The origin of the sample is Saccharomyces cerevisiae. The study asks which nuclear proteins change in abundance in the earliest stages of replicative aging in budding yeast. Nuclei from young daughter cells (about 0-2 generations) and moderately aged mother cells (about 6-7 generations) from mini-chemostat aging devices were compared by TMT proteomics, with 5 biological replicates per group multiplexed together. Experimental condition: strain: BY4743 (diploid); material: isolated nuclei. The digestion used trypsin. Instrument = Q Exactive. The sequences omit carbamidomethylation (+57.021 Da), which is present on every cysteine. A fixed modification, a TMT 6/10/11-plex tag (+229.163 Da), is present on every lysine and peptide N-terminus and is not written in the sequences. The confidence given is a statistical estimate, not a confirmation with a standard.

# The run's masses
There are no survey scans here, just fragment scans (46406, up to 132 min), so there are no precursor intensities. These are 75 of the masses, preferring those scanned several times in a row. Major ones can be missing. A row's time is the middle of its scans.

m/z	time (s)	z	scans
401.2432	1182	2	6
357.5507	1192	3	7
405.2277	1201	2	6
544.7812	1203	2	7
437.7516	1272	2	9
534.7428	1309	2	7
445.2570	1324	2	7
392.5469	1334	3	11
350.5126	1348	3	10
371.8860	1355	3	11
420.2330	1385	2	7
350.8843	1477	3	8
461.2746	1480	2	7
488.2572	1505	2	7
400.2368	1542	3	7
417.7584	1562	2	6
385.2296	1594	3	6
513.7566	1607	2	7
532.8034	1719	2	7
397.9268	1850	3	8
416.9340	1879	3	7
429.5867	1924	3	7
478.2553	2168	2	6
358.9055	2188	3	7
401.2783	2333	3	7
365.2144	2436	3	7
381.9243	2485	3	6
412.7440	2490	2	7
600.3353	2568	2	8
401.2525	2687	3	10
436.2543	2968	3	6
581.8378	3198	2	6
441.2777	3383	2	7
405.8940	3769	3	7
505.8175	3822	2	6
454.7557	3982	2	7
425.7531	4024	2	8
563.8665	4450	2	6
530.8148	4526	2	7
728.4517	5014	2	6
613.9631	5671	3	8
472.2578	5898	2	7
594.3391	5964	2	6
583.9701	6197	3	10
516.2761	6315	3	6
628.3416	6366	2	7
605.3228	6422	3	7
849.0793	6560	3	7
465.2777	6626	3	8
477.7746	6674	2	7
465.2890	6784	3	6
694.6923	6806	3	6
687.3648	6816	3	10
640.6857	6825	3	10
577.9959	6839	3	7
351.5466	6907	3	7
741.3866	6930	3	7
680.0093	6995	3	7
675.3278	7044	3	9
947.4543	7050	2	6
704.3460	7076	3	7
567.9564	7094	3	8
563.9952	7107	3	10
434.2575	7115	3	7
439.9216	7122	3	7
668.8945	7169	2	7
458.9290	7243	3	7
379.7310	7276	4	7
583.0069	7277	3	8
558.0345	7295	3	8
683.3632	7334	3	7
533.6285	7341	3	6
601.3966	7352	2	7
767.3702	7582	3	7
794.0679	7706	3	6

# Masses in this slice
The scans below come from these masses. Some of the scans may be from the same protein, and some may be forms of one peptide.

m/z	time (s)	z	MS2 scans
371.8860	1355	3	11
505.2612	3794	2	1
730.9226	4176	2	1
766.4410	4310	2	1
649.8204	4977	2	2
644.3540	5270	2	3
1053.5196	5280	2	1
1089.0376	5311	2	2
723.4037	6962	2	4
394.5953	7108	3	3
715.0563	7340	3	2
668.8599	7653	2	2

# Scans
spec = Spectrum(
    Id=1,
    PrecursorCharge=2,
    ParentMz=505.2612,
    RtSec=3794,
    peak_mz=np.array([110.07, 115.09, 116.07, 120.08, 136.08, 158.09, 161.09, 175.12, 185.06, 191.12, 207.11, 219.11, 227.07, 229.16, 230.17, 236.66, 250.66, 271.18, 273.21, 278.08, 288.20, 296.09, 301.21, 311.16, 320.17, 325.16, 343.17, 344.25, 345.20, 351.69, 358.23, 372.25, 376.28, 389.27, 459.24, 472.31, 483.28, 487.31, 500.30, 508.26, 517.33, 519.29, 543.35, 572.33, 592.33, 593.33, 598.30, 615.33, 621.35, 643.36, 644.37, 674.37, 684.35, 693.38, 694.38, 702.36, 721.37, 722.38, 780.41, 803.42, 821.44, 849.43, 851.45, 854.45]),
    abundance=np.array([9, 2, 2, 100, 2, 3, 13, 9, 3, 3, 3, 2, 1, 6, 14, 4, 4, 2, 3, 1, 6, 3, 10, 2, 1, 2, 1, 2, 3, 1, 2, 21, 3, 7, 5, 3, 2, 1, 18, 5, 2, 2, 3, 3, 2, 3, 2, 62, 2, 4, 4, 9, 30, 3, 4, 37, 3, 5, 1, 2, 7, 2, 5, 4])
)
Peaks accounted for:
120.08 Imm-F
161.09 y2
191.12 int. FA-CO
219.11 int. FA
230.17 whole tag
273.21 a1
301.21 b1
344.25 a2
372.25 b2
472.31 a3
483.28 b3-NH3
500.30 b3
598.30 b4-NH3
615.33 b4
674.37 a5
684.35 b5-H2O
702.36 b5
821.44 a6
849.43 b6
Suggested sequence: AAQDSFAA, probability 0.98
From: Enolase 1 (ENO1, P00924) (or a close relative)

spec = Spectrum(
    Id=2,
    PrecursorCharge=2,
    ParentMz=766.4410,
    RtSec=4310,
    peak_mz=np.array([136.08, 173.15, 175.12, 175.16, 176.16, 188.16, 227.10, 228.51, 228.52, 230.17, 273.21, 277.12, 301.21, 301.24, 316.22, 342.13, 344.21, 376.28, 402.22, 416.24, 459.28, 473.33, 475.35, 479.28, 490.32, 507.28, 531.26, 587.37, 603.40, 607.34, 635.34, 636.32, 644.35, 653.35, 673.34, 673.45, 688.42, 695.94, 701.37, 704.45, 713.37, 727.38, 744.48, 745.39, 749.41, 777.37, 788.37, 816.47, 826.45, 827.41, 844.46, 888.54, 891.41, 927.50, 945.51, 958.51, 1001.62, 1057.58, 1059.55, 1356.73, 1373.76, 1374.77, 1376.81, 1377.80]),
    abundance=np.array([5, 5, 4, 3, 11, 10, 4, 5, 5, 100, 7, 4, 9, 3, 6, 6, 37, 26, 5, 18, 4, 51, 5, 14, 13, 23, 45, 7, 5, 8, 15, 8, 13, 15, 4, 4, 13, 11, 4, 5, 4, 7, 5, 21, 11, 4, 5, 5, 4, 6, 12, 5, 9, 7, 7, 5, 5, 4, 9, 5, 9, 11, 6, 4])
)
Peaks accounted for:
230.17 whole tag
273.21 a1
301.21 b1
376.28 y1
416.24 b2
473.33 y2
531.26 b3
587.37 y3
607.34 y9-H2O++
644.35 b4
688.42 y4
727.38 b5-H2O
745.39 b5
816.47 a6
826.45 b6-H2O
844.46 b6
888.54 y6
927.50 b7-H2O
945.51 b7
1001.62 y7
1059.55 b8
Suggested sequence: ADDLTVTNPK, probability 0.99
From: Enolase 1 (ENO1, P00924)

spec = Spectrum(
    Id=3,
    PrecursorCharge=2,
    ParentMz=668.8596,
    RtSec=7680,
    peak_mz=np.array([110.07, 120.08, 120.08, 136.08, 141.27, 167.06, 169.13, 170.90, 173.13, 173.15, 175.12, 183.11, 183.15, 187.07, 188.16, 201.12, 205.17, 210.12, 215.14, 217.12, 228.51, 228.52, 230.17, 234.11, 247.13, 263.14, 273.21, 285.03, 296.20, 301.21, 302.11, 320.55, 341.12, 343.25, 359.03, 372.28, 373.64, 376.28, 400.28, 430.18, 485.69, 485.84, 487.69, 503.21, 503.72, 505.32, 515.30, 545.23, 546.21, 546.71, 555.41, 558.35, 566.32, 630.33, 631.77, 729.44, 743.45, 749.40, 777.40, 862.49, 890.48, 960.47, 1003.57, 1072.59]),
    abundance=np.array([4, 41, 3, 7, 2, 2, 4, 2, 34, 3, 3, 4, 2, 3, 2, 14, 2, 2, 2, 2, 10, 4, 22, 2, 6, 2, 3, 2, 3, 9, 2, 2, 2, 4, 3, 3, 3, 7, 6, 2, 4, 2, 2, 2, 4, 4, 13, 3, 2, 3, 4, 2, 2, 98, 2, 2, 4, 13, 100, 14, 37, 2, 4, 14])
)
Peaks accounted for:
120.08 Imm-F
173.13 int. IS-CO
183.11 int. IS-H2O
201.12 int. IS
230.17 whole tag
247.13 y2
273.21 a1
301.21 b1
372.28 a2
400.28 b2
515.30 b3
630.33 b4
749.40 a5
777.40 b5
862.49 a6
890.48 b6
1003.57 b7
1072.59 b8-H2O
Suggested sequence: AVDDFLISLD, probability 0.50; AVDDFLLSLD, probability 0.50
Leucine and isoleucine cannot be told apart here.
From: Enolase 1 (ENO1, P00924) (or a close relative)

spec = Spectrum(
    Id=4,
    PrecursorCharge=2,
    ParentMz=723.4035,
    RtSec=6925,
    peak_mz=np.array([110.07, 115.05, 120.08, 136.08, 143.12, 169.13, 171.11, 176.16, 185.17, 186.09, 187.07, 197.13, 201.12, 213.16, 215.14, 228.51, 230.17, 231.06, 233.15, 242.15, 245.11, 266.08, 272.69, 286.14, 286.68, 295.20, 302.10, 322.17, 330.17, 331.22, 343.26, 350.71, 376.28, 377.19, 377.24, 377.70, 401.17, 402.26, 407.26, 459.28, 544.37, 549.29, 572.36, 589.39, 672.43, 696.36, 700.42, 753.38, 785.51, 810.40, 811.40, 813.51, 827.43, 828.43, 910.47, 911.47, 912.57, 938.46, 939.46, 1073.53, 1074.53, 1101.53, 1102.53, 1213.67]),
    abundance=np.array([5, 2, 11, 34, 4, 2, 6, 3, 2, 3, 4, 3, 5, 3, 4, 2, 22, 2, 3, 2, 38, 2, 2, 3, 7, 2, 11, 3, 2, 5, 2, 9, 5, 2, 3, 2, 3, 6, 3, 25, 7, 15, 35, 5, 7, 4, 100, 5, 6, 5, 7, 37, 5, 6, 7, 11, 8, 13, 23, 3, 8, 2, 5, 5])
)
Peaks accounted for:
215.14 y2-H2O
230.17 whole tag
233.15 y2
242.15 int. AGI
286.14 int. VAD
302.10 int. ADD
330.17 y3-H2O
331.22 b1
401.17 int. VADD
402.26 b2
459.28 b3
544.37 a4
572.36 b4
672.43 a5
700.42 b5
785.51 a6
813.51 b6
912.57 b7
1213.67 b10
Suggested sequence: TAGIQIVADDLT, probability 0.99
From: Enolase 1 (ENO1, P00924) (or a close relative)

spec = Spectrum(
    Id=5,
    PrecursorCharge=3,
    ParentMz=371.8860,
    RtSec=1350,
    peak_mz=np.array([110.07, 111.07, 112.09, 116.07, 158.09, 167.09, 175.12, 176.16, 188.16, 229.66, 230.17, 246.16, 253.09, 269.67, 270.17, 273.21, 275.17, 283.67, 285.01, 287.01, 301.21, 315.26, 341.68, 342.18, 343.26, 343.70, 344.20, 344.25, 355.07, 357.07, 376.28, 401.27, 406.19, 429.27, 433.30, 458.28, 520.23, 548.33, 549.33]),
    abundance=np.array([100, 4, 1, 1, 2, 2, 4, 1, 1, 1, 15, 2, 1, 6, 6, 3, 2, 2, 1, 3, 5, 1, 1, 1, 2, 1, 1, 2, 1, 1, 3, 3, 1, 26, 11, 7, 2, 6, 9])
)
Peaks accounted for:
110.07 Imm-H
230.17 whole tag
253.09 int. HD
273.21 a1
283.67 b4++
301.21 b1
344.25 a2
376.28 y1
401.27 a3
429.27 b3
433.30 y2
548.33 y3
Suggested sequence: AAGHDGK, probability 0.95
From: Enolase 1 (ENO1, P00924) (or a close relative)

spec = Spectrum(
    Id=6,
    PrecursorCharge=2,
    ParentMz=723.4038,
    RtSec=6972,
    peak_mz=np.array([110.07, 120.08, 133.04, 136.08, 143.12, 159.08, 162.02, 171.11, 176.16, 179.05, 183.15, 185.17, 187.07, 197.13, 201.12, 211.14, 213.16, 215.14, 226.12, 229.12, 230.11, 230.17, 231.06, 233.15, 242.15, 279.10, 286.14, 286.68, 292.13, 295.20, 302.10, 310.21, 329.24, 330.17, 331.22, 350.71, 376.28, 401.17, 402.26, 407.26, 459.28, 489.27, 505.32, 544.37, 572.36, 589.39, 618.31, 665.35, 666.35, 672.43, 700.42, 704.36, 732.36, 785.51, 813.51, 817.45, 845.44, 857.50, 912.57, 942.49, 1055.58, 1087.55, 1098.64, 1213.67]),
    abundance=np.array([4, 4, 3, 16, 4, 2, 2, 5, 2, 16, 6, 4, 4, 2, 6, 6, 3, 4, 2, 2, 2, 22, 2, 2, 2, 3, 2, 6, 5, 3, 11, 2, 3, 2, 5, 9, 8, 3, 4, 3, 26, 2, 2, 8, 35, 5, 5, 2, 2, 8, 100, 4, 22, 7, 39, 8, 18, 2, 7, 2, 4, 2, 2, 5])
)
The same precursor as scan 4. Recurring here: scan 4's b2, b3, b4, b5, b6, b7, b10 and y2.
Peaks accounted for:
143.12 int. GI-CO
159.08 int. AD-CO
171.11 int. GI
185.17 int. IV-CO
187.07 int. AD
201.12 int. DL-CO
213.16 int. IV
215.14 y2-H2O
229.12 int. DL
230.17 whole tag
231.06 int. DD
233.15 y2
242.15 int. IQ
286.14 int. VAD
302.10 int. ADD
330.17 y3-H2O
331.22 b1
401.17 int. VADD
402.26 b2
459.28 b3
544.37 a4
572.36 b4
672.43 a5
700.42 b5
785.51 a6
813.51 b6
912.57 b7
1098.64 b9
1213.67 b10
Suggested sequence: TAGIQIVADDLT, probability 0.99
From: Enolase 1 (ENO1, P00924) (or a close relative)

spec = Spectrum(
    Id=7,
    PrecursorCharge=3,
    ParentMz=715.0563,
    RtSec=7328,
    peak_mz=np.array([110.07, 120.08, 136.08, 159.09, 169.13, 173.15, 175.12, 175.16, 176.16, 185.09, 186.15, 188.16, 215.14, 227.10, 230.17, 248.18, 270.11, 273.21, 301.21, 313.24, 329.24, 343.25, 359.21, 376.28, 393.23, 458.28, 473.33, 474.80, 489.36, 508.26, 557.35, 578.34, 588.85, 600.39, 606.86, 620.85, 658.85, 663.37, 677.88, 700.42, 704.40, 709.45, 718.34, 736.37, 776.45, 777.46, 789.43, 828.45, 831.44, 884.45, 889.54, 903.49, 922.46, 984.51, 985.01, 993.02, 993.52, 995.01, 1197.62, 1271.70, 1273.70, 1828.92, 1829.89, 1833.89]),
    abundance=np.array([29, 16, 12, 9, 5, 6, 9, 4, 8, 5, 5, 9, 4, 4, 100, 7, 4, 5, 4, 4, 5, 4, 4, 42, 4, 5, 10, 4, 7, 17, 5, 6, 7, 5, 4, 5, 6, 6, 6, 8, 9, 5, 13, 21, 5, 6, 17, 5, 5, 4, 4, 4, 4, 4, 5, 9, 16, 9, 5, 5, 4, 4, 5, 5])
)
Peaks accounted for:
120.08 Imm-F
136.08 Imm-Y
230.17 whole tag
376.28 y1
393.23 b1
508.26 b2
578.34 y3
620.85 b6++
677.88 b7++
704.40 y8++
736.37 b4
789.43 y5
884.45 b11++
Suggested sequence: YDLDFKNPNSDK, probability 0.99
From: Enolase 1 (ENO1, P00924)

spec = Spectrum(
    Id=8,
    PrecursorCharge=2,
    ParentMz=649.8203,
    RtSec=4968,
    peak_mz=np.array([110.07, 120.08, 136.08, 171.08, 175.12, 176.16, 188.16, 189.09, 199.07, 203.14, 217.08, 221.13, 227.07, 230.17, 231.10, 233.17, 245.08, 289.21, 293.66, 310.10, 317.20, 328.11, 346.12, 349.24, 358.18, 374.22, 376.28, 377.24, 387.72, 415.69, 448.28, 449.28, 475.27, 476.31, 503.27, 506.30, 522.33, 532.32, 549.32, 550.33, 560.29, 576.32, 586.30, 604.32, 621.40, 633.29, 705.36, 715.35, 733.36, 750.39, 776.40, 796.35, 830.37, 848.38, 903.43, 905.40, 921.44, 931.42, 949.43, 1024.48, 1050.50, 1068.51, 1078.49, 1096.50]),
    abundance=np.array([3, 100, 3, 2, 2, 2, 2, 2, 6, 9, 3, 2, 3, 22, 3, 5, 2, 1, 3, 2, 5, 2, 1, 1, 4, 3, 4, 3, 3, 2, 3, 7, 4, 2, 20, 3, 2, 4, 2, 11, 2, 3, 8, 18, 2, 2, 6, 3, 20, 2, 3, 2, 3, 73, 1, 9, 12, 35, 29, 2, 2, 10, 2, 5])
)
Peaks accounted for:
120.08 Imm-F
189.09 int. DT-CO
199.07 int. DT-H2O
203.14 y2
217.08 int. DT
227.07 int. ED-H2O
230.17 whole tag
231.10 int. ET
245.08 int. ED
289.21 a1
317.20 b1
328.11 int. TED-H2O
346.12 int. TED
374.22 b2
475.27 a3
503.27 b3
576.32 a4
586.30 b4-H2O
604.32 b4
705.36 a5
715.35 b5-H2O
733.36 b5
830.37 b6-H2O
848.38 b6
921.44 a7
931.42 b7-H2O
949.43 b7
1068.51 a8
1078.49 b8-H2O
1096.50 b8
Suggested sequence: SGETEDTFIA, probability 0.99
From: Enolase 1 (ENO1, P00924) (or a close relative)

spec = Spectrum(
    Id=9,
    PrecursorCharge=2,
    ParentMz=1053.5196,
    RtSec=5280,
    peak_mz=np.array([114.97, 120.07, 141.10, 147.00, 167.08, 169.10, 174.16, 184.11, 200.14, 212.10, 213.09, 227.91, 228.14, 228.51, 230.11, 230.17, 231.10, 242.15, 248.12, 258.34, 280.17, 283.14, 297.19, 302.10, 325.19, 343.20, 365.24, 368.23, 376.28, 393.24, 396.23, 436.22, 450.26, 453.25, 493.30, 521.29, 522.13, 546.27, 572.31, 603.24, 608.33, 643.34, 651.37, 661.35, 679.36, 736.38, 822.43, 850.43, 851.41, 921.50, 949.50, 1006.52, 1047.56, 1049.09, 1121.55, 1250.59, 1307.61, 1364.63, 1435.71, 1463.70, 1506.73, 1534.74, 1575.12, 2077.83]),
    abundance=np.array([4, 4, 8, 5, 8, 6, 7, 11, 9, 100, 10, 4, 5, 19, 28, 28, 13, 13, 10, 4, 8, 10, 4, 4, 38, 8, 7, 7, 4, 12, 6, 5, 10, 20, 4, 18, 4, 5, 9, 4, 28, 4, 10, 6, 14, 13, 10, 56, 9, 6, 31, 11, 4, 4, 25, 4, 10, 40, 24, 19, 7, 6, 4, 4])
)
Peaks accounted for:
120.07 y1
141.10 int. AP-CO
169.10 int. AP
184.11 int. PN-CO
200.14 int. NI-CO
212.10 int. PN
228.14 int. NI
230.11 y2-H2O
230.17 whole tag
231.10 y2-NH3
242.15 int. IQ
248.12 y2
283.14 int. APN
302.10 int. GDE
325.19 int. PNI
343.20 y3-H2O
365.24 a1
393.24 b1
396.23 int. APNI
450.26 b2
453.25 int. PNIQ
493.30 a3
521.29 b3
572.31 y5
608.33 b4
643.34 y6
651.37 a5
661.35 b5-H2O
679.36 b5
736.38 b6
822.43 a7
850.43 b7
921.50 a8
949.50 b8
1006.52 b9
1121.55 b10
1250.59 b11
1307.61 b12
1364.63 b13
1435.71 a14
1463.70 b14
1534.74 b15
Suggested sequence: YGASAGNVGDEGGVAPNIQT, probability 0.99
From: Enolase 1 (ENO1, P00924) (or a close relative)

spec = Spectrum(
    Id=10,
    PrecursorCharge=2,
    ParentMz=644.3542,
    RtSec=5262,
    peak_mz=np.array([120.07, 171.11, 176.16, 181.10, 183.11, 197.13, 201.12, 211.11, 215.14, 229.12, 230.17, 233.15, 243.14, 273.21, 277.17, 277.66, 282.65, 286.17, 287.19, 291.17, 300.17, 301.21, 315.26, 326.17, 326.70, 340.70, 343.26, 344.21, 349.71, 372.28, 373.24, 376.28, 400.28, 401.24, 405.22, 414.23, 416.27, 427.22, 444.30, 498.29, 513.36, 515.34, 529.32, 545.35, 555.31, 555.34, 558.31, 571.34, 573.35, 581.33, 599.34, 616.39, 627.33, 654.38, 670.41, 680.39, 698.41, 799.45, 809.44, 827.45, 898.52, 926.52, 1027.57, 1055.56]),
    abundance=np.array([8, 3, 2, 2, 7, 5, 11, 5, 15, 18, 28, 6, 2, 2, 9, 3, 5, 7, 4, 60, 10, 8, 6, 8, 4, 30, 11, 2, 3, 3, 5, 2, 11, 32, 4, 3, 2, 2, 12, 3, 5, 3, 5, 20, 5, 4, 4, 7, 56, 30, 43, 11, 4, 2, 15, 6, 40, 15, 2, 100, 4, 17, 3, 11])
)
Peaks accounted for:
120.07 y1
183.11 int. TV-H2O
201.12 int. TV
211.11 int. VE-H2O
215.14 y2-H2O
229.12 int. VE
230.17 whole tag
233.15 y2
243.14 int. EL
287.19 b1
373.24 a2
401.24 b2
427.22 int. PTVE
498.29 b3
571.34 a4
581.33 b4-H2O
599.34 b4
670.41 a5
680.39 b5-H2O
698.41 b5
799.45 a6
809.44 b6-H2O
827.45 b6
898.52 a7
926.52 b7
1027.57 a8
1055.56 b8
Suggested sequence: GNPTVEVELT, probability 0.99
From: Enolase 1 (ENO1, P00924) (or a close relative)

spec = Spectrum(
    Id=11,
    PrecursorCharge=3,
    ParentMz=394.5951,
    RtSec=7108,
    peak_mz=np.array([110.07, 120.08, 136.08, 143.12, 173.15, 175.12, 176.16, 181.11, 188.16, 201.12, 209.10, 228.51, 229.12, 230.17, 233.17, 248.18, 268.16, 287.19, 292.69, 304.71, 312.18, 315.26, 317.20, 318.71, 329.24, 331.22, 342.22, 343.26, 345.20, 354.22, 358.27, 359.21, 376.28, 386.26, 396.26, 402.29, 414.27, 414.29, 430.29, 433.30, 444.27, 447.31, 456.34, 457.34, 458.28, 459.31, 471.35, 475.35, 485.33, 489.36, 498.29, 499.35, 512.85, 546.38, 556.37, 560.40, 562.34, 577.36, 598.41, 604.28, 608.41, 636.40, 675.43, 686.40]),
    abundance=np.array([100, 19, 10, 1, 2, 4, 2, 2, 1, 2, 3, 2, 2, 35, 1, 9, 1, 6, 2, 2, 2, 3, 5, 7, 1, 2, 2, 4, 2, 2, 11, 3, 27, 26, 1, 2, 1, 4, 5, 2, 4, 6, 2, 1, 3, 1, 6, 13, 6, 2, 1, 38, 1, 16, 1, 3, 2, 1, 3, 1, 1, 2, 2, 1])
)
Peaks accounted for:
110.07 Imm-H
181.11 int. HA-CO
209.10 int. HA
230.17 whole tag
287.19 b1
318.71 b4++
342.22 y4++
354.22 b5++
358.27 a2
376.28 y1
386.26 b2
457.34 y2-H2O
471.35 a3
475.35 y2
499.35 b3
546.38 y3
608.41 a4
636.40 b4
Suggested sequence: GVLHAVK, probability 0.99
From: Enolase 1 (ENO1, P00924)

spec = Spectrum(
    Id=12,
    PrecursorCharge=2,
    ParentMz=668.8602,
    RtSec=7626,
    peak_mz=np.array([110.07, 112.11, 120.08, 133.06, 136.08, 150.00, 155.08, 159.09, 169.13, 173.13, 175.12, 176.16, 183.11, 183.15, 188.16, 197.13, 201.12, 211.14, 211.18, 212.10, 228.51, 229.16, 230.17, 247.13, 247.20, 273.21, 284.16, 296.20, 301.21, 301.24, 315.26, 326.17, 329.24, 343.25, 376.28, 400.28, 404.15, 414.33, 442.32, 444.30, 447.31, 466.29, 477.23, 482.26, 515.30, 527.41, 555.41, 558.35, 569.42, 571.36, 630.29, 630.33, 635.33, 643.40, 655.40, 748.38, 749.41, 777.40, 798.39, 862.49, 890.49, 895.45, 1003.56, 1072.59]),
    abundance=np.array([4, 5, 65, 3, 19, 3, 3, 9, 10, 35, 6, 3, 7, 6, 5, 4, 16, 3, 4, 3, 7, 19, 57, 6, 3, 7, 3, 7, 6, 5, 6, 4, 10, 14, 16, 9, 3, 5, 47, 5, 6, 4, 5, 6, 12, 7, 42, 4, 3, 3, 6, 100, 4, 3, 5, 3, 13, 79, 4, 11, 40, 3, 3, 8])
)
Peaks accounted for:
120.08 Imm-F
173.13 int. IS-CO
183.11 int. IS-H2O
201.12 int. IS
230.17 whole tag
247.13 y2
273.21 a1
301.21 b1
400.28 b2
515.30 b3
630.33 b4
749.41 a5
777.40 b5
862.49 a6
890.49 b6
1003.56 b7
1072.59 b8-H2O
Suggested sequence: AVDDFLISLD, probability 0.50; AVDDFLLSLD, probability 0.50
Leucine and isoleucine cannot be told apart here.
From: Enolase 1 (ENO1, P00924) (or a close relative)

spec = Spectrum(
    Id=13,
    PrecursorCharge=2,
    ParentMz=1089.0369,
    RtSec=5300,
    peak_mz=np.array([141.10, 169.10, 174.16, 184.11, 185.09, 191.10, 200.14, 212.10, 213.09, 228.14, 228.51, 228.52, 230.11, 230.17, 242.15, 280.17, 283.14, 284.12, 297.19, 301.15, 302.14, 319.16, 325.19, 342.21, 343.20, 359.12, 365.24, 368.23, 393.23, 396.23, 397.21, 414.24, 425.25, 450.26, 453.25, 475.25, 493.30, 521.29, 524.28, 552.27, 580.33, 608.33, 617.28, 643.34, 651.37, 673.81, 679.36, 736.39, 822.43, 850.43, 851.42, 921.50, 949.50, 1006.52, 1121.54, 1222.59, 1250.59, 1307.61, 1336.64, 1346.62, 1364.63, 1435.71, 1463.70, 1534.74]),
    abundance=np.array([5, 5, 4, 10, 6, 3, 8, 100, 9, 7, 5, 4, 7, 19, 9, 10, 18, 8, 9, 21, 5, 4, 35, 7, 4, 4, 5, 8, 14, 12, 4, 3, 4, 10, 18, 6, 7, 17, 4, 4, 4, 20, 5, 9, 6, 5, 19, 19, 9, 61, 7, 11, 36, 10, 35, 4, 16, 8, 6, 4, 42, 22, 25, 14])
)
Compared with scan 9, the neutral mass is about 71.03 Da heavier. Shared peaks include that scan's b8, b9, b10, b11, b12, b13, b14 and b15. Moved by the same mass: scan 9's y1 to 191.10 (y2 here), y2 to 319.16 (y3 here), y5 to 643.34 (y6 here).
Peaks accounted for:
141.10 int. AP-CO
169.10 int. AP
184.11 int. PN-CO
191.10 y2
200.14 int. NI-CO
212.10 int. PN
228.14 int. NI
230.11 int. QT
230.17 whole tag
242.15 int. IQ
283.14 int. APN
301.15 y3-H2O
302.14 y3-NH3
319.16 y3
325.19 int. PNI
343.20 int. IQT
359.12 int. GDEG
365.24 a1
393.23 b1
396.23 int. APNI
414.24 y4-H2O
450.26 b2
453.25 int. PNIQ
493.30 a3
521.29 b3
580.33 a4
608.33 b4
643.34 y6
651.37 a5
679.36 b5
736.39 b6
822.43 a7
850.43 b7
921.50 a8
949.50 b8
1006.52 b9
1121.54 b10
1222.59 a11
1250.59 b11
1307.61 b12
1336.64 a13
1346.62 b13-H2O
1364.63 b13
1435.71 a14
1463.70 b14
1534.74 b15
Suggested sequence: YGASAGNVGDEGGVAPNIQTA, probability 0.99
From: Enolase 1 (ENO1, P00924) (or a close relative)

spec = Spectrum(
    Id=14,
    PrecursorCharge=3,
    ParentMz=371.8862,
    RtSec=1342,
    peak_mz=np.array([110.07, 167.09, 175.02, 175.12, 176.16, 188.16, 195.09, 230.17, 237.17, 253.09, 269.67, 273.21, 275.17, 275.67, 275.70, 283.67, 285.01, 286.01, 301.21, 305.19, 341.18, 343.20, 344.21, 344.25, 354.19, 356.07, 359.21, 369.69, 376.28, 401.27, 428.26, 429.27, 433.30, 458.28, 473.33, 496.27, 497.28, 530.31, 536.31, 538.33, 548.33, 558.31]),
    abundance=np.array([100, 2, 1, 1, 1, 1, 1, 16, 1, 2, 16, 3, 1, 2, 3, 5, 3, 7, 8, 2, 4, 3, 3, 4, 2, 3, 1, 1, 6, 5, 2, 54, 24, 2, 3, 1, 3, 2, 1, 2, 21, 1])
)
Same precursor as scan 5 and at about the same time. Recurring here: scan 5's b1, b3, b4++, y1, y2 and y3.
Peaks accounted for:
110.07 Imm-H
167.09 int. GH-CO
195.09 int. GH
230.17 whole tag
253.09 int. HD
273.21 a1
283.67 b4++
301.21 b1
341.18 b5++
343.20 y4++
344.25 a2
369.69 b6++
376.28 y1
401.27 a3
429.27 b3
433.30 y2
530.31 y3-H2O
548.33 y3
Suggested sequence: AAGHDGK, probability 0.99
From: Enolase 1 (ENO1, P00924) (or a close relative)

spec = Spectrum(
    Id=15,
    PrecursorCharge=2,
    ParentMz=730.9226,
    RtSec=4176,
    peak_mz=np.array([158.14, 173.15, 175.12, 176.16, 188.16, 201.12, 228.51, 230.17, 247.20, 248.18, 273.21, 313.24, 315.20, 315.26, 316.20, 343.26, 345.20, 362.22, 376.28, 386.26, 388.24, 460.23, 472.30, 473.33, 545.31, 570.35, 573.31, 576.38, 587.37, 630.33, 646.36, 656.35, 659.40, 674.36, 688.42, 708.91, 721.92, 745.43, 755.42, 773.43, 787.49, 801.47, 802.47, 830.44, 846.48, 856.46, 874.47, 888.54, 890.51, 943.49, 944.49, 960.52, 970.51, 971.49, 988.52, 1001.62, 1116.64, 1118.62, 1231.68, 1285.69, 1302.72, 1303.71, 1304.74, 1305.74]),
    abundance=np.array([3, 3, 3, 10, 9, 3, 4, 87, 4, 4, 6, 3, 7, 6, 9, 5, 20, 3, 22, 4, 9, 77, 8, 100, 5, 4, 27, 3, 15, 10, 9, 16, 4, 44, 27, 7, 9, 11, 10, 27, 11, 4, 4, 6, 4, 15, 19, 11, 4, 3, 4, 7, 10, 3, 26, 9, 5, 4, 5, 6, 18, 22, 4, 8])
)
Against scan 2, the neutral mass is about 71.04 Da lighter. The peaks in common include scan 2's y1, y2, y3, y4, y6 and y7. Moved by the same mass: scan 2's b2 to 345.20 (b1 here), b3 to 460.23 (b2 here), b4 to 573.31 (b3 here), b5 to 674.36 (b4 here), b6 to 773.43 (b5 here).
Peaks accounted for:
201.12 int. TV
230.17 whole tag
345.20 b1
376.28 y1
460.23 b2
473.33 y2
545.31 a3
570.35 y3-NH3
573.31 b3
587.37 y3
646.36 a4
656.35 b4-H2O
674.36 b4
688.42 y4
721.92 prec-H2O++
745.43 a5
755.42 b5-H2O
773.43 b5
787.49 y5
846.48 a6
856.46 b6-H2O
874.47 b6
888.54 y6
960.52 a7
970.51 b7-H2O
971.49 b7-NH3
988.52 b7
1001.62 y7
1116.64 y8
Suggested sequence: DDLTVTNPK, probability 0.99
From: Enolase 1 (ENO1, P00924)

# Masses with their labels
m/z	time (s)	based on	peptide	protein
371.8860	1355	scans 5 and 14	AAGHDGK	ENO1 (or a close relative)
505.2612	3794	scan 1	AAQDSFAA	ENO1 (or a close relative)
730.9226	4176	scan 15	DDLTVTNPK	ENO1
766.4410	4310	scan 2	ADDLTVTNPK	ENO1
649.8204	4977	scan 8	SGETEDTFIA	ENO1 (or a close relative)
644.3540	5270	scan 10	GNPTVEVELT	ENO1 (or a close relative)
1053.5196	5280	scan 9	YGASAGNVGDEGGVAPNIQT	ENO1 (or a close relative)
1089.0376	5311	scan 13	YGASAGNVGDEGGVAPNIQTA	ENO1 (or a close relative)
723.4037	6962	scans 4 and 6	TAGIQIVADDLT	ENO1 (or a close relative)
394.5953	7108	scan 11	GVLHAVK	ENO1
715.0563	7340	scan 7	YDLDFKNPNSDK	ENO1
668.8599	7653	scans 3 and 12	AVDDFLISLD (I or L uncertain)	ENO1 (or a close relative)

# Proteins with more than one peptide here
- Scans 1, 2, 3, 4, 5, 6, 7, 8, 9, 10, 11, 12, 13, 14 and 15: 12 peptides of Enolase 1 (ENO1, P00924). These scans cover residues 16-25, 61-67, 89-98, 202-222, 235-241, 259-270, 313-329, 359-366 and 376-385 of its 437 residues. 8 of the peptides could also come from a close relative.